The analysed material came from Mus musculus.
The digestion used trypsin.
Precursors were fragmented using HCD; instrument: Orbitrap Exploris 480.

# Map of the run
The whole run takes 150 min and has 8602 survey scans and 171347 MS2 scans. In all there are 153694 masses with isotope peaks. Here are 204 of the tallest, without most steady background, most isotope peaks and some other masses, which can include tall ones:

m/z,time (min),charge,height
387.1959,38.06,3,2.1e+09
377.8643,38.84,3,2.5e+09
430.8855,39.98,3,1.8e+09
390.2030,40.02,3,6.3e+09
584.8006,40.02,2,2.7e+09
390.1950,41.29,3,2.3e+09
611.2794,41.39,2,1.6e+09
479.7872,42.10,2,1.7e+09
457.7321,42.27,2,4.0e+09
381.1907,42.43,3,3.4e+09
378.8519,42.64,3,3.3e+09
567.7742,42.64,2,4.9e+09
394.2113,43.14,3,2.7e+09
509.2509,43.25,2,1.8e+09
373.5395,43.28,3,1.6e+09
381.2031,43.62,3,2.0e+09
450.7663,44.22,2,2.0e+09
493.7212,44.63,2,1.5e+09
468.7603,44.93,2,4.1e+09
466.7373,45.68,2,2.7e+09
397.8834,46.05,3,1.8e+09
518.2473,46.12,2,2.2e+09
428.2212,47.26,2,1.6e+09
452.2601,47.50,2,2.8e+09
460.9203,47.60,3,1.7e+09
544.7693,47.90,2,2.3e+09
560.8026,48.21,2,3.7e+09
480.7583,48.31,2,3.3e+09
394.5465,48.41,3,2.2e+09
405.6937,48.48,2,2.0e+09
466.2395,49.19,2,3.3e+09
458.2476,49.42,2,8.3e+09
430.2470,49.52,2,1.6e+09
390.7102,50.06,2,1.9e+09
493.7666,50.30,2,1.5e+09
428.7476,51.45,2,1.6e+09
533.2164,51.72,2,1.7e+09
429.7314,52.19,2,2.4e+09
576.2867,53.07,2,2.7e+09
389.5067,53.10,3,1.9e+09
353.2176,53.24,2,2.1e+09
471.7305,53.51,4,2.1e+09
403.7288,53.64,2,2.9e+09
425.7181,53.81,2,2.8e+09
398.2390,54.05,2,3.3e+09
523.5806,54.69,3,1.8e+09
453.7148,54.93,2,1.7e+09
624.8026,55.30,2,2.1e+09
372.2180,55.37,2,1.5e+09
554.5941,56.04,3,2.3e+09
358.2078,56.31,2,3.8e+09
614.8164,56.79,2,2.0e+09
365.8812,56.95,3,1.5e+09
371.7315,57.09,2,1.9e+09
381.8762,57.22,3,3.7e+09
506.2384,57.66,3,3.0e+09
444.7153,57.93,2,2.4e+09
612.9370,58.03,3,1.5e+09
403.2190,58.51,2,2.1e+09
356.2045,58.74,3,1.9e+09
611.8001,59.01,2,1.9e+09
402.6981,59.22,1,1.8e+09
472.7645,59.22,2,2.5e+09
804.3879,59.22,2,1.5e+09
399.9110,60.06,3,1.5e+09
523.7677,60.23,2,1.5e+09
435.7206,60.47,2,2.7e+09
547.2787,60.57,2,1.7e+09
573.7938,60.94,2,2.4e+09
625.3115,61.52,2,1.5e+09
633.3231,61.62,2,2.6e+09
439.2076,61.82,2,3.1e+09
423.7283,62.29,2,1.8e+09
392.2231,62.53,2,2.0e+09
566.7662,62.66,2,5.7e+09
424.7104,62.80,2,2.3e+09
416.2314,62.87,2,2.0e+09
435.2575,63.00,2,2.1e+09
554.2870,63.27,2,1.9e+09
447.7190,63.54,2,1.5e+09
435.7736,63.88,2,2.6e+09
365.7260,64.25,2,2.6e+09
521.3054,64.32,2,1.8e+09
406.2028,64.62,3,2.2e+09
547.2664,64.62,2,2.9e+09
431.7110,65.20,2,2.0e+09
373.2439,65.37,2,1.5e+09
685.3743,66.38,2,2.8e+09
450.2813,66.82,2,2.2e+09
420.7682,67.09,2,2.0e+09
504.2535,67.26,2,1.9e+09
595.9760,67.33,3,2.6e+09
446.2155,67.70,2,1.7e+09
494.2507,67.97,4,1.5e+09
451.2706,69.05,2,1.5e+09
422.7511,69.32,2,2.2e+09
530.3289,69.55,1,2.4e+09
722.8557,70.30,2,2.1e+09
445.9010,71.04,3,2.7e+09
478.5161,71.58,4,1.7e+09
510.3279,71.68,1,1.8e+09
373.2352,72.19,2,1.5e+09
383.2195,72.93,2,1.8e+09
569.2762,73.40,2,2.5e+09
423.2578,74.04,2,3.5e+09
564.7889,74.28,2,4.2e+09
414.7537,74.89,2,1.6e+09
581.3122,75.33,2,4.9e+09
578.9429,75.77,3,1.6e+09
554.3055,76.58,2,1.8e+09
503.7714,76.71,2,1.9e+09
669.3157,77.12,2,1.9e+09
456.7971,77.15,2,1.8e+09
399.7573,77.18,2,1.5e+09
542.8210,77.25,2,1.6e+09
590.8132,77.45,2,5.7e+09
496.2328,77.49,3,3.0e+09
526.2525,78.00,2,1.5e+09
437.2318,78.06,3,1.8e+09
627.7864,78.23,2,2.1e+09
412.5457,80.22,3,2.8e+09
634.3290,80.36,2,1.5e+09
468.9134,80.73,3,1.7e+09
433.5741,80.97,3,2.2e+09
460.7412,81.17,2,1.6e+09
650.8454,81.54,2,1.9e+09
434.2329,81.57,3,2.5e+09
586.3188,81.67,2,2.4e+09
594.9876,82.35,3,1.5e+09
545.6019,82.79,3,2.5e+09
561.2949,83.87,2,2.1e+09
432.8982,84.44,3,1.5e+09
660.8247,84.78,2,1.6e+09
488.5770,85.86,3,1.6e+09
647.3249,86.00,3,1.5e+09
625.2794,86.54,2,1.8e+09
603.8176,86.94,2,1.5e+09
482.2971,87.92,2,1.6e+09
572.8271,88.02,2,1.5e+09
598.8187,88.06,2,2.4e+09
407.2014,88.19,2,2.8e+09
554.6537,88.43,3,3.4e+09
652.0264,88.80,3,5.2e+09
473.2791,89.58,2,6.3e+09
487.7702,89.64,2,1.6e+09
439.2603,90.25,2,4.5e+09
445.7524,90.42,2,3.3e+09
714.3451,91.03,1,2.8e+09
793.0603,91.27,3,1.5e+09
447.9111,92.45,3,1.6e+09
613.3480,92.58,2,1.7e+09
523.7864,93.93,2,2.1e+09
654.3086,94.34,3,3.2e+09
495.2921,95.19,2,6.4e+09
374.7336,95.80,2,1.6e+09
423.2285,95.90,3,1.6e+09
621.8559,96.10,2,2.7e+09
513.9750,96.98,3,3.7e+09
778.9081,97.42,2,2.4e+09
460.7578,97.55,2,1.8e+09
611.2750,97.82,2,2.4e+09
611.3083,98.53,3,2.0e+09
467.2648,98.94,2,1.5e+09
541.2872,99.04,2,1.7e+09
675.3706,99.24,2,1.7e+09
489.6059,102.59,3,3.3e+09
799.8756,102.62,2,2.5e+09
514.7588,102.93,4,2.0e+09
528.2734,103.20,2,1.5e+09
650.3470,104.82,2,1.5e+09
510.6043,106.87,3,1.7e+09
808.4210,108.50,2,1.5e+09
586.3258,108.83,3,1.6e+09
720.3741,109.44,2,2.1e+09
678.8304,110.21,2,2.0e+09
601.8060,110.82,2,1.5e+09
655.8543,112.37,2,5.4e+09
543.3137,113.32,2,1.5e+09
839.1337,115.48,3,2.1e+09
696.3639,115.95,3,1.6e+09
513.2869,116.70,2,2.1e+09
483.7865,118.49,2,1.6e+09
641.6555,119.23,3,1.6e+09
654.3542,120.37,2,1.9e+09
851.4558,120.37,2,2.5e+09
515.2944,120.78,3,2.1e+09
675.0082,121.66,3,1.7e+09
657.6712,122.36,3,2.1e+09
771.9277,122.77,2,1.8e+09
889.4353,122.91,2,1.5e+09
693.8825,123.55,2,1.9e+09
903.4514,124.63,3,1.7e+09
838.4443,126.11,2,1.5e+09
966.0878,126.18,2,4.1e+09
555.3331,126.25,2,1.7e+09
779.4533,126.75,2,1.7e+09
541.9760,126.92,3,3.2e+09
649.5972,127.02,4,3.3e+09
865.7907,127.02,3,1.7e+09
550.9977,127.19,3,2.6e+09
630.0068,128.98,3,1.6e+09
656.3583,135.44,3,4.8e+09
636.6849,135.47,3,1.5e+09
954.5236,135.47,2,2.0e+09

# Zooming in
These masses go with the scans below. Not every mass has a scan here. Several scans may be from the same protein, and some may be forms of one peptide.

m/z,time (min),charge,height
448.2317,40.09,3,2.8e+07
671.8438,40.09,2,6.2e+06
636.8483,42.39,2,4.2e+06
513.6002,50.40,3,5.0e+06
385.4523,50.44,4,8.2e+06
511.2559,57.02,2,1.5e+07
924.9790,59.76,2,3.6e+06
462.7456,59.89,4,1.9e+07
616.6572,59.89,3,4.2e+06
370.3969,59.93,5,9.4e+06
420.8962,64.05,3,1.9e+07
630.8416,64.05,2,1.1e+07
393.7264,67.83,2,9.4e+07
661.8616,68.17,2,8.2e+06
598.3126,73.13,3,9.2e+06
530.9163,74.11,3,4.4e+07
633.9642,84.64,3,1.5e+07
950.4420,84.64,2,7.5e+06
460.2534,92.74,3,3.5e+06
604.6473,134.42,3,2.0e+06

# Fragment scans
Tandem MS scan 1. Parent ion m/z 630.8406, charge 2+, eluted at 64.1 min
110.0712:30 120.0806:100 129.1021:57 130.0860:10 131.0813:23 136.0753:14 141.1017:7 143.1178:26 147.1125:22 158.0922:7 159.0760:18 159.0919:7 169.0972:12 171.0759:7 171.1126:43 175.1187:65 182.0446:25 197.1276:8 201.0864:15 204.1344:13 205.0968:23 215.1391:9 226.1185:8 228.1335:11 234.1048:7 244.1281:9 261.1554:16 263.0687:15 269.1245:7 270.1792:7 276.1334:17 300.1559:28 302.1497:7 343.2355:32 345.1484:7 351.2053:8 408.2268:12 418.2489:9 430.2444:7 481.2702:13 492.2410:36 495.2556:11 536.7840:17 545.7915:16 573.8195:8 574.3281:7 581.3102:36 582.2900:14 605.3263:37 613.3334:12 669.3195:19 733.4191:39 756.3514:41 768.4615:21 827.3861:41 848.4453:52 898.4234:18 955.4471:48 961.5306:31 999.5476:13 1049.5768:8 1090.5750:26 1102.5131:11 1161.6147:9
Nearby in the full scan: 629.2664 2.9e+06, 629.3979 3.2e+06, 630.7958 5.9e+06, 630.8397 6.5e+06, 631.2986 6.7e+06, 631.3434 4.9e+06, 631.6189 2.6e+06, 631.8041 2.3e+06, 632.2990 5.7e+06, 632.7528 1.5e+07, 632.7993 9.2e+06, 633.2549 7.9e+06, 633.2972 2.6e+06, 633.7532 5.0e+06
Labelled peaks:
175.1187: y1
492.2410: y4
605.3263: y5
733.4191: y6
848.4453: y7
961.5306: y8
481.2702: y8^2
1090.5750: y9
545.7915: y9^2
1161.6147: y10
581.3102: y10^2
171.1126: b2
300.1559: b3
158.0922: y1-NH3
536.7840: y9-H2O^2
143.1178: a2
343.2355: internal KIT
Potential peptides:
- VAELDKITSER (99%)
Protein: Structural maintenance of chromosomes protein 4 (Smc4, Q8CG47)

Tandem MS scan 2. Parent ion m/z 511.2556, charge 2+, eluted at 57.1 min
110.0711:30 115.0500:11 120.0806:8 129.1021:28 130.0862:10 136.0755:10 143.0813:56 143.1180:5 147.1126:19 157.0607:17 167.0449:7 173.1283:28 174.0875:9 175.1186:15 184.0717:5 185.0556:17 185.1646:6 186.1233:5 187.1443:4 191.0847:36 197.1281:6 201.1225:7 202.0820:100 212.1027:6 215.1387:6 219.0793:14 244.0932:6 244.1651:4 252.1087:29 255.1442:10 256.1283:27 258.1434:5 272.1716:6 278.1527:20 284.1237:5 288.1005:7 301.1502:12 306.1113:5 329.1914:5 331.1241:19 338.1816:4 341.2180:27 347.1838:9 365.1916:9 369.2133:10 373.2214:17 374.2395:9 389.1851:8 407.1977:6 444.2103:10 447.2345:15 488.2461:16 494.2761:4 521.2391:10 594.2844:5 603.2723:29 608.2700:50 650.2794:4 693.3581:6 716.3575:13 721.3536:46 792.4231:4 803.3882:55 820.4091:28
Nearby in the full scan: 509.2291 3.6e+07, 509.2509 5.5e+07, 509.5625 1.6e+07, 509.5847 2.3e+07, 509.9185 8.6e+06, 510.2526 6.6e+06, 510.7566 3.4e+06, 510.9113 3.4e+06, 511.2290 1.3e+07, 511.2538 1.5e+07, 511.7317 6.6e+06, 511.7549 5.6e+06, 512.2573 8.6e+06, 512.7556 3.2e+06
Labelled peaks:
147.1126: y1
278.1527: y2
407.1977: y3
521.2391: y4
608.2700: y5
721.3536: y6
202.0820: b2
301.1502: b3
129.1021: y1-H2O
130.0862: y1-NH3
389.1851: y3-H2O
803.3882: y7-NH3
184.0717: b2-H2O
185.0556: b2-NH3
284.1237: b3-NH3
174.0875: a2
331.1241: internal SNE
444.2103: internal LSNE
Potential peptides:
- SNVLSNEMK (90%)
Protein: Structural maintenance of chromosomes protein 4 (Smc4, Q8CG47)
Likely co-fragmented peptide: SMSIDDTPR (2+), giving y1 175.1186, b2 219.0793, y2 272.1716, b3 306.1113, y3 373.2214, y4 488.2461, y5 603.2723, y6 716.3575

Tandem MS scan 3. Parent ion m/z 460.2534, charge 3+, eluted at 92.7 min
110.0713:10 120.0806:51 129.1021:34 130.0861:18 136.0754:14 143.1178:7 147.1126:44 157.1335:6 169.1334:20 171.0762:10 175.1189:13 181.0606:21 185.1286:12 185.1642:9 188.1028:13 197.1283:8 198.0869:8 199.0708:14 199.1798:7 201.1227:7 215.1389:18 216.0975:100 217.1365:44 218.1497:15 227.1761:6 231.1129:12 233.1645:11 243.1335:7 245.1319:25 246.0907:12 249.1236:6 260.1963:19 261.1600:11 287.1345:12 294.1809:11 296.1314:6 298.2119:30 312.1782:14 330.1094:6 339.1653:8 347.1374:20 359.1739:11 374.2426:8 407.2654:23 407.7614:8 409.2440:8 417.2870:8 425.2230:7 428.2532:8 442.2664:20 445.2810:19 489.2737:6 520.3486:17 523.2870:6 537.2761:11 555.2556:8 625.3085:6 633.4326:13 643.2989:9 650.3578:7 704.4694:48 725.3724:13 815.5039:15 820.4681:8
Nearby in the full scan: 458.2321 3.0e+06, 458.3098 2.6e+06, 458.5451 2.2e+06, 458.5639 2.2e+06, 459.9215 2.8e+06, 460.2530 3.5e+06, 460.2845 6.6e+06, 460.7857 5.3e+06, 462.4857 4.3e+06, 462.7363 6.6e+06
Labelled peaks:
175.1189: y1
312.1782: y2
725.3724: y7
243.1335: b2
339.1653: b3-H2O
523.2870: b5-H2O
215.1389: a2
110.0713: H immonium
Potential peptides:
- ELNALIGLAGDHR (85%)
- anything else (15%)
Protein: EF-hand calcium-binding domain-containing protein 14 (Efcab14, Q8BGQ6)

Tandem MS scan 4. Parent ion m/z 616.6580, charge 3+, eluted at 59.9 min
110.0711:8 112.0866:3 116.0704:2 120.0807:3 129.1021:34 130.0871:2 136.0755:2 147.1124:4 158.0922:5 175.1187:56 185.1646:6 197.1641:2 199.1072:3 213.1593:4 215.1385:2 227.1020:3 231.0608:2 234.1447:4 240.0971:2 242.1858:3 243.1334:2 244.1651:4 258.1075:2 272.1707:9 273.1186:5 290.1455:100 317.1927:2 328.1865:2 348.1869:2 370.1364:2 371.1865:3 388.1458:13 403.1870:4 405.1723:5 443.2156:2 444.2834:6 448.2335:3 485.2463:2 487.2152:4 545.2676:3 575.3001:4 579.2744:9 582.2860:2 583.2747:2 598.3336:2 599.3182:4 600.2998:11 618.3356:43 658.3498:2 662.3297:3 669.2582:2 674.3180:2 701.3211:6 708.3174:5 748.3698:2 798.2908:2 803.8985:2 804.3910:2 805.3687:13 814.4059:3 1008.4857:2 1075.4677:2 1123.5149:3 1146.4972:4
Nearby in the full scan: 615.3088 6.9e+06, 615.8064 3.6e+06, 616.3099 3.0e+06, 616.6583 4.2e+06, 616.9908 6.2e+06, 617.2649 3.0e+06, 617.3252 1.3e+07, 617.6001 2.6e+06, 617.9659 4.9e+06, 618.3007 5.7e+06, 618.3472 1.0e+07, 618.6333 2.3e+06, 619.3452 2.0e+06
Labelled peaks:
147.1124: y1
234.1447: y2
348.1869: y3
485.2463: y4
701.3211: y6
814.4059: y7
1008.4857: y9
1123.5149: y10
803.8985: y14^2
242.1858: b2
129.1021: y1-H2O
130.0871: y1-NH3
674.3180: y12-NH3^2
110.0711: H immonium
Potential peptides:
- LKLEQIDGHISEHNSK (90%)
Protein: Structural maintenance of chromosomes protein 4 (Smc4, Q8CG47)
Likely co-fragmented peptide: QYHEQEETPEMMAAR (3+), giving y1 175.1187, y3 317.1927, y4 448.2335, y5 579.2744, y6 708.3174, y7 805.3687

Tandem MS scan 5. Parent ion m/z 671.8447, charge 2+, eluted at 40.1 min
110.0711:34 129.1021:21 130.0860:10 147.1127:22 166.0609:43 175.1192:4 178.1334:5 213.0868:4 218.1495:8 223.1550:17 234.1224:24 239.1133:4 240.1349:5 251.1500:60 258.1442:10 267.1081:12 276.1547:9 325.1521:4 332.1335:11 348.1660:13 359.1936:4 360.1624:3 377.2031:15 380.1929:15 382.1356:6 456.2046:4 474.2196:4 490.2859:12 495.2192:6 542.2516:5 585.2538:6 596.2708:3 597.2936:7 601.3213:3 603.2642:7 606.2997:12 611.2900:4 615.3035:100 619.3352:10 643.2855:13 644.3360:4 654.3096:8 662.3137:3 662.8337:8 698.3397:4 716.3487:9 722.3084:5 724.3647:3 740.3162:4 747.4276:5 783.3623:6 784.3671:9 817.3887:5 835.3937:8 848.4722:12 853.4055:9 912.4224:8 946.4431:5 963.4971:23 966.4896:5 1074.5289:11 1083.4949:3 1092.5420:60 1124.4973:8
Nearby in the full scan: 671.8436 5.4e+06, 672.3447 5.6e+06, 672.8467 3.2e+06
Labelled peaks:
147.1127: y1
276.1547: y2
377.2031: y3
490.2859: y4
619.3352: y5
747.4276: y6
848.4722: y7
963.4971: y8
1092.5420: y9
615.3035: y10^2
251.1500: b2
380.1929: b3
495.2192: b4
596.2708: b5
724.3647: b6
853.4055: b7
966.4896: b8
129.1021: y1-H2O
130.0860: y1-NH3
258.1442: y2-H2O
359.1936: y3-H2O
601.3213: y5-H2O
1074.5289: y9-H2O
606.2997: y10-H2O^2
835.3937: b7-H2O
223.1550: a2
239.1133: internal HE-CO
267.1081: internal HE
382.1356: internal HED
474.2196: internal EDTK
110.0711: H immonium
Potential peptides:
- IHEDTKEITEK (99%)
Protein: Structural maintenance of chromosomes protein 4 (Smc4, Q8CG47)

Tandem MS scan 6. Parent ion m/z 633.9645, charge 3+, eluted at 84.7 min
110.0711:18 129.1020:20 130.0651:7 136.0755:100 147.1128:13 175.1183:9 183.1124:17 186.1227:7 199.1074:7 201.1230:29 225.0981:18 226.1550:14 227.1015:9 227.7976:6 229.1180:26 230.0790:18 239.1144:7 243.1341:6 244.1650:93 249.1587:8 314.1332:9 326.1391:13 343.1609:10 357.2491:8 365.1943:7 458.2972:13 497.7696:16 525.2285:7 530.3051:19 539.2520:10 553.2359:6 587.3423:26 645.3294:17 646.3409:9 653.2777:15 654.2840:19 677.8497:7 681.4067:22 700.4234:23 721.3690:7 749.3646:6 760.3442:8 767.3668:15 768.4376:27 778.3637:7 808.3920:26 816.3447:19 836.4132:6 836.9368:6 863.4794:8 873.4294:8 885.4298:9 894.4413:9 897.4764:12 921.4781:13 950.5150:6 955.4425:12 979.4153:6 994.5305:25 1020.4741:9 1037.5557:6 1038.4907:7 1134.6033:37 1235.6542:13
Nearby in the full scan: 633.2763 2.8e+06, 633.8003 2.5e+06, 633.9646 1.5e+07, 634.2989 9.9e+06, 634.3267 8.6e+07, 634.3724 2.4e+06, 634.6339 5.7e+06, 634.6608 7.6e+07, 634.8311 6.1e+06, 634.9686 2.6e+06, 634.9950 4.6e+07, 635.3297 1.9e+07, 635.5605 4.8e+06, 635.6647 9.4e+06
Labelled peaks:
175.1183: y1
530.3051: y4
645.3294: y5
808.3920: y6
921.4781: y7
365.1943: b3
525.2285: b4
653.2777: b5
816.3447: b6
979.4153: b7
110.0711: H immonium
136.0755: Y immonium
Potential peptides:
- NHIC(+57.02)QYYIYDLQNR (99%)
Protein: Structural maintenance of chromosomes protein 4 (Smc4, Q8CG47)
Likely co-fragmented peptide: LDNVSHTPSSYIETLPK (3+), giving y1 147.1128, b2 229.1180, y2 244.1650, b3 343.1609, y3 357.2491, y4 458.2972, y5 587.3423, y6 700.4234, b7 767.3668, y8 950.5150, y9 1037.5557, b10 1038.4907, y10 1134.6033, y11 1235.6542

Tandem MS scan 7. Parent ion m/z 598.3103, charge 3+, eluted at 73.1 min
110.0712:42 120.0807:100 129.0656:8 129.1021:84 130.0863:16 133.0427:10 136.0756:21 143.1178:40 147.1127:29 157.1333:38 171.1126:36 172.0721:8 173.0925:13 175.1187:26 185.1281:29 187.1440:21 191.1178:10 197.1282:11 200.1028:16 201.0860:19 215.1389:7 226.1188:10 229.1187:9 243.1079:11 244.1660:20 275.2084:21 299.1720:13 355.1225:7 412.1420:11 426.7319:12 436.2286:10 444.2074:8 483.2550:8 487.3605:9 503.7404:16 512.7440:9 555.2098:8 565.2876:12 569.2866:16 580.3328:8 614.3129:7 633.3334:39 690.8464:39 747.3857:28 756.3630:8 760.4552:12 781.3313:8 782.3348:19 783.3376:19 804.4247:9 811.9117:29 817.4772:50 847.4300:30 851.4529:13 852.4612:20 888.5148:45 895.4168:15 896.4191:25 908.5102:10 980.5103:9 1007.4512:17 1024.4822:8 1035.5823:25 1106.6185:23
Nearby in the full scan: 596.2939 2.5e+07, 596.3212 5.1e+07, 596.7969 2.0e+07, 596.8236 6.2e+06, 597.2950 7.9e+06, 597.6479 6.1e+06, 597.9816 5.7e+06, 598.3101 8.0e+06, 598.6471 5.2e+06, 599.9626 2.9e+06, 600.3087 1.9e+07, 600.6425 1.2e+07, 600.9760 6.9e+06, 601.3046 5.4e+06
Compared with scan 1, this peptide measures about 532.24 Da heavier. Shared peaks include that scan's b2 and y1. Shifted by that mass, divided by the ion's charge: that scan's y4 to 1024.4822 (y8 here), y8^2 to 747.3857 (y12^2 here), y9^2 to 811.9117 (y13^2 here), y10^2 to 847.4300 (y14^2 here).
Labelled peaks:
175.1187: y1
436.2286: y3
1024.4822: y8
512.7440: y8^2
569.2866: y9^2
633.3334: y10^2
690.8464: y11^2
747.3857: y12^2
811.9117: y13^2
847.4300: y14^2
565.2876: y14^3
171.1126: b2
1007.4512: y8-NH3
503.7404: y8-H2O^2
143.1178: a2
120.0807: F immonium
Potential peptides:
- VAELDKITSERDNFR (99%)
Protein: Structural maintenance of chromosomes protein 4 (Smc4, Q8CG47)
Likely co-fragmented peptide: IAEENGAAFAGGTDLVKK (3+), giving y1 147.1127, b2 185.1281, y2 275.2084, y4 487.3605, y7 760.4552, y8 817.4772, y9 888.5148, y10 1035.5823, y11 1106.6185

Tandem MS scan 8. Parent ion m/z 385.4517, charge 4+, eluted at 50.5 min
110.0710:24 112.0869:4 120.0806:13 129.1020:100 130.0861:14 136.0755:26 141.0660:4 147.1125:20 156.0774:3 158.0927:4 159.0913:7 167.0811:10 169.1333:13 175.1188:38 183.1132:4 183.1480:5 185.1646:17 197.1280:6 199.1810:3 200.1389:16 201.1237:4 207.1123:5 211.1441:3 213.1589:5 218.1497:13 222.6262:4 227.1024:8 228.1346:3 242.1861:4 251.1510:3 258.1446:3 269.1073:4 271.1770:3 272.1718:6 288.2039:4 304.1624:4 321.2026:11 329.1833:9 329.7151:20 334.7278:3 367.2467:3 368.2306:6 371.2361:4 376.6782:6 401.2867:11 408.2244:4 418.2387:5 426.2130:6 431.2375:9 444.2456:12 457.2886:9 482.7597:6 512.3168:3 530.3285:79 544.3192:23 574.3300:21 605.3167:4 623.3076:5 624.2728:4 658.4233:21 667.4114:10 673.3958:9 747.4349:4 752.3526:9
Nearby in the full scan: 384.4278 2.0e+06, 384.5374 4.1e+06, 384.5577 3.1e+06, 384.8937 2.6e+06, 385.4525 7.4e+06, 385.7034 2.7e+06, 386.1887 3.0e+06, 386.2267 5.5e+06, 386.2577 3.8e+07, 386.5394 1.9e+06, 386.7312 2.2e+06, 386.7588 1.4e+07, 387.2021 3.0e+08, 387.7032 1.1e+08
Labelled peaks:
147.1125: y1
218.1497: y2
444.2456: y4
222.6262: y4^2
213.1589: b2
418.2387: b7^2
482.7597: b8^2
129.1020: y1-H2O
130.0861: y1-NH3
200.1389: y2-H2O
201.1237: y2-NH3
329.1833: y3-H2O
185.1646: a2
110.0710: H immonium
Potential peptides:
- IVKVEHEEMPEAK (99%)
Protein: Protein Njmu-R1 (Q9CYI0)

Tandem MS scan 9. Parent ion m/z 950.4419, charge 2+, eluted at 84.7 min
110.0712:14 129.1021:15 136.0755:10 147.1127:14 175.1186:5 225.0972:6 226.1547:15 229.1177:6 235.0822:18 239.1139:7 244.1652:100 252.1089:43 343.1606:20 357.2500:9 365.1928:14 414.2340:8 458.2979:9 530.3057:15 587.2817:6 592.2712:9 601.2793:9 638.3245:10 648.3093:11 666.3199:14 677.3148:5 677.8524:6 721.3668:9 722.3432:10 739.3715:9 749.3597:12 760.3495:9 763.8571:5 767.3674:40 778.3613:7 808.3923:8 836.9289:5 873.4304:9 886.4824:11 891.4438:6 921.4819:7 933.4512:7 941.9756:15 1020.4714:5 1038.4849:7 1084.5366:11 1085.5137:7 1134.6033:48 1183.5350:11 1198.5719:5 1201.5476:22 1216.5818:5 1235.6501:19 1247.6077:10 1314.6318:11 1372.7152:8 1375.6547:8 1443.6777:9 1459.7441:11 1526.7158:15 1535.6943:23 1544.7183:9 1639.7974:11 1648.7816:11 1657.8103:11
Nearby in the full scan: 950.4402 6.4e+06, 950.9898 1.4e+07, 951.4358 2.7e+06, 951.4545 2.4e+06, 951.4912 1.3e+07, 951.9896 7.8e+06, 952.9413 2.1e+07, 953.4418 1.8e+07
Same neutral mass as scan 6, in a different charge state and at about the same time. Shared peaks include that scan's b3, y1, y4, y6 and y7.
Labelled peaks:
175.1186: y1
530.3057: y4
808.3923: y6
921.4819: y7
1084.5366: y8
1247.6077: y9
1375.6547: y10
1535.6943: y11
1648.7816: y12
252.1089: b2
365.1928: b3
235.0822: b2-NH3
110.0712: H immonium
136.0755: Y immonium
Potential peptides:
- NHIC(+57.02)QYYIYDLQNR (99%)
Protein: Structural maintenance of chromosomes protein 4 (Smc4, Q8CG47)
Likely co-fragmented peptide: LDNVSHTPSSYIETLPK (2+), giving y1 147.1127, b2 229.1177, y2 244.1652, b3 343.1606, y3 357.2500, y4 458.2979, b6 666.3199, b7 767.3674, b10 1038.4849, y10 1134.6033, b11 1201.5476, y11 1235.6501, b12 1314.6318, y12 1372.7152, b13 1443.6777, y13 1459.7441, b14 1544.7183, b15 1657.8103

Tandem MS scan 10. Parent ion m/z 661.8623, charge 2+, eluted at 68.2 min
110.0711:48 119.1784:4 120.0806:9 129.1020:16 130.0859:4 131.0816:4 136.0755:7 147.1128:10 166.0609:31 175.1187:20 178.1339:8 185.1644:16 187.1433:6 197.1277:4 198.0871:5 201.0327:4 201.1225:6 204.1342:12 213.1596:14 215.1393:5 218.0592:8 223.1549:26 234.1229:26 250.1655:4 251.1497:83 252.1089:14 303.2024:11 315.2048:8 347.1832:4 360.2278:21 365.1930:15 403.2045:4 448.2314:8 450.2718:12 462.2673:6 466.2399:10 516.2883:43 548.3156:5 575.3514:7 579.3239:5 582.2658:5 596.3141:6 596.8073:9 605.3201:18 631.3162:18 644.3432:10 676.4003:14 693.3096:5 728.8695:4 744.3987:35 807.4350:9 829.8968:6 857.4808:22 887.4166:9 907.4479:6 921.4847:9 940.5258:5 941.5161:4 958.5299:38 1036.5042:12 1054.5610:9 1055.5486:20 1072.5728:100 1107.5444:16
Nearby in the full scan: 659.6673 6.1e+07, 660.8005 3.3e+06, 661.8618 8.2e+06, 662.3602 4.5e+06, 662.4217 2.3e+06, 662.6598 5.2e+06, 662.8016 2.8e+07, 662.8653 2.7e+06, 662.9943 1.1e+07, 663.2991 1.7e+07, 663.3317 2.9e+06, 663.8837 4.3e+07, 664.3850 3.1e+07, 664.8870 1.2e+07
Labelled peaks:
175.1187: y1
403.2045: y3
516.2883: y4
631.3162: y5
744.3987: y6
857.4808: y7
958.5299: y8
1072.5728: y9
605.3201: y10^2
251.1497: b2
365.1930: b3
466.2399: b4
579.3239: b5
807.4350: b7
940.5258: y8-H2O
1054.5610: y9-H2O
1055.5486: y9-NH3
596.3141: y10-H2O^2
596.8073: y10-NH3^2
347.1832: b3-H2O
448.2314: b4-H2O
223.1549: a2
187.1433: internal TI-CO
197.1277: internal TI-H2O
215.1393: internal TI
252.1089: internal HN
110.0711: H immonium
Potential peptides:
- LHNTIIDINNR (99%)
Protein: Structural maintenance of chromosomes protein 4 (Smc4, Q8CG47)
Likely co-fragmented peptide: GC(+57.02)ADNMTLTVSR (2+), giving b2 218.0592, y4 462.2673, y5 575.3514, y6 676.4003, y8 921.4847, y9 1036.5042, y10 1107.5444

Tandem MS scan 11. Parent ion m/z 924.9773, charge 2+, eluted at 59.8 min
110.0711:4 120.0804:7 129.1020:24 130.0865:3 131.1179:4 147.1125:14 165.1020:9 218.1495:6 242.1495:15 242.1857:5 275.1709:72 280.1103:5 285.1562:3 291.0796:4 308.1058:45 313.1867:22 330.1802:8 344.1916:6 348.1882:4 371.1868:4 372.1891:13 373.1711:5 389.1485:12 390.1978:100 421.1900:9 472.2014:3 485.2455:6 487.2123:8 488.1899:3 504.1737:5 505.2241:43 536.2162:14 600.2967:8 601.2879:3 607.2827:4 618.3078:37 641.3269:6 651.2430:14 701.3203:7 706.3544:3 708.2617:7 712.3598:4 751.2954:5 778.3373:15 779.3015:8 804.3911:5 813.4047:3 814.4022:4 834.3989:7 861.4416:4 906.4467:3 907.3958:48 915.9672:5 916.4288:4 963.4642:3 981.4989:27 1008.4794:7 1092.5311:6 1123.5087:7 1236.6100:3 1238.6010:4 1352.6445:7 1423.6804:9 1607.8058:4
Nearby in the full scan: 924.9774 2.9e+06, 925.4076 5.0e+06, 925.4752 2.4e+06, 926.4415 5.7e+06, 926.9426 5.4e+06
Compared with scan 4, the neutral mass is about 0.99 Da heavier. Shared peaks include that scan's b2, y1, y3, y4, y6, y7, y9 and y10. Shifted by that mass, divided by the ion's charge: that scan's y14^2 to 804.3911.
Labelled peaks:
147.1125: y1
348.1882: y3
485.2455: y4
701.3203: y6
814.4022: y7
1008.4794: y9
1123.5087: y10
804.3911: y14^2
242.1857: b2
129.1020: y1-H2O
130.0865: y1-NH3
330.1802: y3-H2O
915.9672: prec-H2O^2
110.0711: H immonium
Potential peptides:
- LKLEQ(+0.98)IDGHISEHNSK (80%)
- LKLEQIDGHISEHNSK at M+1 (5%)
The extra dalton could be deamidation or an isotope peak.
Protein: Structural maintenance of chromosomes protein 4 (Smc4, Q8CG47)

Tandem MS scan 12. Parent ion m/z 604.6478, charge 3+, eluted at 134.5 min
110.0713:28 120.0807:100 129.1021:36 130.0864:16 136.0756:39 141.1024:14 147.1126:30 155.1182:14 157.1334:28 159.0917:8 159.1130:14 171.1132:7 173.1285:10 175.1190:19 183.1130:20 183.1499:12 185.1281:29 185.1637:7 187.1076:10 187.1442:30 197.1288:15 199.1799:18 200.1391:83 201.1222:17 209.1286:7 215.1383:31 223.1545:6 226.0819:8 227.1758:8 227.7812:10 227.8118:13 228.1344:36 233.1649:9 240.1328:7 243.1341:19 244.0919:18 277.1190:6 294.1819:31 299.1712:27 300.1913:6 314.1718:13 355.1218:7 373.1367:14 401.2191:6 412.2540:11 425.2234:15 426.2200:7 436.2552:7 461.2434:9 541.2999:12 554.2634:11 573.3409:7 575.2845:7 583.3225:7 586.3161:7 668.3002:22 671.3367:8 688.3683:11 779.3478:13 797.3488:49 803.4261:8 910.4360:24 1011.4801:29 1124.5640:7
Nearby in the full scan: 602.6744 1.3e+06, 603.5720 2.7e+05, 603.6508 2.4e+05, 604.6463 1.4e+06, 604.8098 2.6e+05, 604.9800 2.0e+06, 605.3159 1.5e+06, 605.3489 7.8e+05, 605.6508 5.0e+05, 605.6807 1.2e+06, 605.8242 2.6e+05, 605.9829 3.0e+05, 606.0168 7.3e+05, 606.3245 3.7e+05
Labelled peaks:
147.1126: y1
294.1819: y2
425.2234: y3
554.2634: y4
668.3002: y5
797.3488: y6
910.4360: y7
1011.4801: y8
1124.5640: y9
228.1344: b2
299.1712: b3
412.2540: b4
541.2999: b5
688.3683: b6
129.1021: y1-H2O
130.0864: y1-NH3
779.3478: y6-H2O
671.3367: b6-NH3
200.1391: a2
157.1334: internal IA-CO
185.1281: internal IA
187.1442: internal LT-CO
197.1288: internal LT-H2O
215.1383: internal LT
226.0819: internal EN-H2O
243.1341: internal IE
244.0919: internal EN
277.1190: internal EF
314.1718: internal AIE
355.1218: internal ENE-H2O
373.1367: internal ENE
120.0807: F immonium
Potential peptides:
- NIAIEFLTLENEMFK (99%)
Protein: Structural maintenance of chromosomes protein 4 (Smc4, Q8CG47)

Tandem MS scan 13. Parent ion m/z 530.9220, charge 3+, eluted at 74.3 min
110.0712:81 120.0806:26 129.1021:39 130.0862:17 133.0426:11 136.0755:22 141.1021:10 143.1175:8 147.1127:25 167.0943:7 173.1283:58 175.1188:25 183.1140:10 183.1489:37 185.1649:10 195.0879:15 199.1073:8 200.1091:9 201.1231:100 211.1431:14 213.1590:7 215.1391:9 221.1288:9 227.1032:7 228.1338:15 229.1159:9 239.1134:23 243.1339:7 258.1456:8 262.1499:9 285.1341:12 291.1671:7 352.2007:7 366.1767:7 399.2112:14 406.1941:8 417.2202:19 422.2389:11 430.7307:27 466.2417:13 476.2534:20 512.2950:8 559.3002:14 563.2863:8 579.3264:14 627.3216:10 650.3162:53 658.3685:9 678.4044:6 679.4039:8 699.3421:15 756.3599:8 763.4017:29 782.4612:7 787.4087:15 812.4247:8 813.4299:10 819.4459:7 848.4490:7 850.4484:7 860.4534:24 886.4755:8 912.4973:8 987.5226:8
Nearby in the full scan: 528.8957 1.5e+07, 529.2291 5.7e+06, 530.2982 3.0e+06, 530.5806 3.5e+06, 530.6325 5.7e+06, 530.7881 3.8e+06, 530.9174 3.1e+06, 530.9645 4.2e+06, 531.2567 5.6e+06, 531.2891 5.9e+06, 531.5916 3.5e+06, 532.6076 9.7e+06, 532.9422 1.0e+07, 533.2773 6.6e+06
Labelled peaks:
147.1127: y1
422.2389: y3
559.3002: y4
658.3685: y5
787.4087: y6
886.4755: y7
987.5226: y8
229.1159: b2
129.1021: y1-H2O
130.0862: y1-NH3
258.1456: y2-NH3
201.1231: a2
366.1767: internal EVH
110.0712: H immonium
120.0806: F immonium
133.0426: C(cam) immonium
Potential peptides:
- DIQSC(+57.02)TVEVHFQK (99%)
Protein: Structural maintenance of chromosomes protein 4 (Smc4, Q8CG47)
Likely co-fragmented peptide: TFHFDSVEDIHSR (3+), giving y1 175.1188, y2 262.1499, y3 399.2112, y4 512.2950, y5 627.3216, y6 756.3599

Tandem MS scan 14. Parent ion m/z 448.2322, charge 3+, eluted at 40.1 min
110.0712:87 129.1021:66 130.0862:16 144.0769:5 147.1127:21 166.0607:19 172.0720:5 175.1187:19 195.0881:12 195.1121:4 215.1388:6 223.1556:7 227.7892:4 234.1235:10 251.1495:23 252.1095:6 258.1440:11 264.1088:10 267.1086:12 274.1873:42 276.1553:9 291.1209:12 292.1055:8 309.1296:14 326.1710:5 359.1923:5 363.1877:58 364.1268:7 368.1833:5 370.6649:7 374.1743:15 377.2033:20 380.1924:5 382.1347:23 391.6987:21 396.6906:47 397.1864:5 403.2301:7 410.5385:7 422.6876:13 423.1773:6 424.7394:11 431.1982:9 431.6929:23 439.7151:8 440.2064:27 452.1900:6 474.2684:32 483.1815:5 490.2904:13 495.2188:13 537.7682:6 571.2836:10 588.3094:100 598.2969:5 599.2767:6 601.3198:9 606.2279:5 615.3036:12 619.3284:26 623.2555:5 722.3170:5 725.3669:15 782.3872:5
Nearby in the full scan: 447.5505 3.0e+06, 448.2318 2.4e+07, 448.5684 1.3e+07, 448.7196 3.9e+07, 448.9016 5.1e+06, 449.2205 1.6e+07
The same neutral mass as scan 5, in a different charge state and at about the same time. Shared peaks include that scan's b3, b4, y1, y2, y3, y4, y5 and y10^2.
Labelled peaks:
147.1127: y1
276.1553: y2
377.2033: y3
490.2904: y4
619.3284: y5
424.7394: y7^2
615.3036: y10^2
410.5385: y10^3
251.1495: b2
380.1924: b3
495.2188: b4
129.1021: y1-H2O
130.0862: y1-NH3
258.1440: y2-H2O
359.1923: y3-H2O
601.3198: y5-H2O
537.7682: y9-H2O^2
223.1556: a2
364.1268: internal HED-H2O
382.1347: internal HED
483.1815: internal HEDT
110.0712: H immonium
Potential peptides:
- IHEDTKEITEK (99%)
Protein: Structural maintenance of chromosomes protein 4 (Smc4, Q8CG47)

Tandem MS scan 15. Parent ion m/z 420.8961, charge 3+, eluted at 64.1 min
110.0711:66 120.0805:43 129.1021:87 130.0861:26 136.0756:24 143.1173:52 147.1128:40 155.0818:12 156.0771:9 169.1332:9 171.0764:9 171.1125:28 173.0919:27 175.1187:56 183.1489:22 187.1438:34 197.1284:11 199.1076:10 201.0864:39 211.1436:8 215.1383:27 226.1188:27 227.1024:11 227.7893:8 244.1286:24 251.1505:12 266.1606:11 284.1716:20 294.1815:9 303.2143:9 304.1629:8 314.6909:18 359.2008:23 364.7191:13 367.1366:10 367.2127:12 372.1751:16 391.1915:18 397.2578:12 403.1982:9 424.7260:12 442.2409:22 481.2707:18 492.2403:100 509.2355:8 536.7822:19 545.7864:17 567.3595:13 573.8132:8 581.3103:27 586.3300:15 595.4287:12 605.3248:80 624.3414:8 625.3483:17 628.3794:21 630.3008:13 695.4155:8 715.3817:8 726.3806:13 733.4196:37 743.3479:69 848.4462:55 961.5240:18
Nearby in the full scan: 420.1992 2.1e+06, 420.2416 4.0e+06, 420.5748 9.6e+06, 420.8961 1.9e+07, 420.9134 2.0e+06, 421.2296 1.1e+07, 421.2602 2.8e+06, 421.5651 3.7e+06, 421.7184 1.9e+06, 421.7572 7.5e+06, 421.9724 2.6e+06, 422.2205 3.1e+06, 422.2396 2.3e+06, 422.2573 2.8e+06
Same neutral mass as scan 1, at another charge and at about the same time. Shared peaks include scan 1's y4, y5, y6, y7, y8, y8^2, y9^2 and y10^2.
Labelled peaks:
175.1187: y1
304.1629: y2
391.1915: y3
492.2403: y4
605.3248: y5
733.4196: y6
367.2127: y6^2
848.4462: y7
424.7260: y7^2
961.5240: y8
481.2707: y8^2
545.7864: y9^2
581.3103: y10^2
171.1125: b2
536.7822: y9-H2O^2
143.1173: a2
Potential peptides:
- VAELDKITSER (99%)
Protein: Structural maintenance of chromosomes protein 4 (Smc4, Q8CG47)

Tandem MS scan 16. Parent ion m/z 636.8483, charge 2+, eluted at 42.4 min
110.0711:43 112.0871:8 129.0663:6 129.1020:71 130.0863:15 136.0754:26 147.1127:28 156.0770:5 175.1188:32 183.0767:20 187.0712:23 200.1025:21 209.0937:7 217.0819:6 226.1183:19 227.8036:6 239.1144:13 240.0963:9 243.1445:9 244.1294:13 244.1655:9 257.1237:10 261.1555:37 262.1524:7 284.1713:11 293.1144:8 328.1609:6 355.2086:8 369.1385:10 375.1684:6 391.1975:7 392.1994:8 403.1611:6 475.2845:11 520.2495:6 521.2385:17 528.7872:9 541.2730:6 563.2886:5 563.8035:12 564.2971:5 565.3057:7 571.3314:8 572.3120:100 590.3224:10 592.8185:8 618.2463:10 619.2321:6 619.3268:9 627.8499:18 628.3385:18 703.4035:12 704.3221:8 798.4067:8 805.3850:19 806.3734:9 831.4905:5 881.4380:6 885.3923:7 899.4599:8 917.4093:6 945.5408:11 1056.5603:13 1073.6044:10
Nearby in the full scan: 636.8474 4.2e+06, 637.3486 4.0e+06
Labelled peaks:
147.1127: y1
261.1555: y2
475.2845: y4
590.3224: y5
703.4035: y6
831.4905: y7
945.5408: y8
1073.6044: y9
200.1025: b2
328.1609: b3
798.4067: b7
899.4599: b8
563.8035: b10^2
129.1020: y1-H2O
130.0863: y1-NH3
243.1445: y2-H2O
244.1294: y2-NH3
572.3120: y5-H2O
1056.5603: y9-NH3
528.7872: y9-NH3^2
592.8185: y10-NH3^2
183.0767: b2-NH3
391.1975: b7-NH3^2
881.4380: b8-H2O
627.8499: prec-H2O^2
628.3385: prec-NH3^2
217.0819: internal DT
257.1237: internal QQ
Potential peptides:
- AQQNKLDTINK (99%)
Protein: Structural maintenance of chromosomes protein 4 (Smc4, Q8CG47)

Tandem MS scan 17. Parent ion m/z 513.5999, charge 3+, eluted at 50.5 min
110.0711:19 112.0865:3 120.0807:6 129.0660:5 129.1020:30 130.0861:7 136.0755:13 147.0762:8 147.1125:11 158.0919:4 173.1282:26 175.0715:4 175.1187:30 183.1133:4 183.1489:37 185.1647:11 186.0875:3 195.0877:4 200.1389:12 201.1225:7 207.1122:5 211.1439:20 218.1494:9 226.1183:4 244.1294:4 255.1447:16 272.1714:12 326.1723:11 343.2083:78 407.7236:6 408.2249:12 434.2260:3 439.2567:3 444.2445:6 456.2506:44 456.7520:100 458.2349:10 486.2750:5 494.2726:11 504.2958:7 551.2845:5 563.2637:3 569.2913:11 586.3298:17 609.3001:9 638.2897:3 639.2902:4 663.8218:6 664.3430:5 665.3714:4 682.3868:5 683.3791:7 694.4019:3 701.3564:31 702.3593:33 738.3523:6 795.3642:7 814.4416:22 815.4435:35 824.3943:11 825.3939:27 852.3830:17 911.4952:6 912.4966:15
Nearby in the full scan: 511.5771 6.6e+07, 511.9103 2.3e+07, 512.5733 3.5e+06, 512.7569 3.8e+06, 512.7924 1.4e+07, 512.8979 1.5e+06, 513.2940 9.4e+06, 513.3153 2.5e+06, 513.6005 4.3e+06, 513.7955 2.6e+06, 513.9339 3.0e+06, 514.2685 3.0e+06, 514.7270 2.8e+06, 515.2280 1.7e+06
The same neutral mass as scan 8, at another charge and at about the same time. Recurring here: that scan's y1, y2 and y4.
Labelled peaks:
147.1125: y1
218.1494: y2
444.2445: y4
663.8218: y11^2
129.1020: y1-H2O
130.0861: y1-NH3
200.1389: y2-H2O
201.1225: y2-NH3
185.1647: a2
110.0711: H immonium
Potential peptides:
- IVKVEHEEMPEAK (90%)
Protein: Protein Njmu-R1 (Q9CYI0)
Likely co-fragmented peptide: LPLDKDPAR (2+), giving y1 175.1187, b2 211.1439, y3 343.2083, b4 439.2567, y4 458.2349, y5 586.3298, y6 701.3564, y7 814.4416, y8 911.4952

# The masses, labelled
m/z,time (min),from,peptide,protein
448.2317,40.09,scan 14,IHEDTKEITEK,Smc4
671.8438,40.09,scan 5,IHEDTKEITEK,Smc4
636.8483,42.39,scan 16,AQQNKLDTINK,Smc4
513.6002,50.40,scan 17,IVKVEHEEMPEAK,Protein Njmu-R1 (Q9CYI0)
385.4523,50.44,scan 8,IVKVEHEEMPEAK,Protein Njmu-R1 (Q9CYI0)
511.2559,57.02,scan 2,SNVLSNEMK,Smc4
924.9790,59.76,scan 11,LKLEQ(+0.98)IDGHISEHNSK (uncertain),Smc4
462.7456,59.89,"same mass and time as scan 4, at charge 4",LKLEQIDGHISEHNSK,Smc4
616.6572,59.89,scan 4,LKLEQIDGHISEHNSK,Smc4
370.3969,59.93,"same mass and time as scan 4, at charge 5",LKLEQIDGHISEHNSK,Smc4
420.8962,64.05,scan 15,VAELDKITSER,Smc4
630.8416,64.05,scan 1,VAELDKITSER,Smc4
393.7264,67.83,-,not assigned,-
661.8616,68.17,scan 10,LHNTIIDINNR,Smc4
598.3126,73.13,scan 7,VAELDKITSERDNFR,Smc4
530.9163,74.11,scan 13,DIQSC(+57.02)TVEVHFQK,Smc4
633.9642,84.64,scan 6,NHIC(+57.02)QYYIYDLQNR,Smc4
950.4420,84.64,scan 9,NHIC(+57.02)QYYIYDLQNR,Smc4
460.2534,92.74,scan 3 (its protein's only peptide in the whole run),ELNALIGLAGDHR,Efcab14 (rests on one peptide)
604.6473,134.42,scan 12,NIAIEFLTLENEMFK,Smc4

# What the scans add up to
- Scans 1, 2, 4, 5, 6, 7, 9, 10, 11, 12, 13, 14, 15 and 16: 10 peptides of Structural maintenance of chromosomes protein 4 (Smc4, Q8CG47). These scans cover residues 152-164, 301-315, 318-331, 342-361, 885-895, 899-909, 1014-1029 and 1105-1119 of its 1286 residues.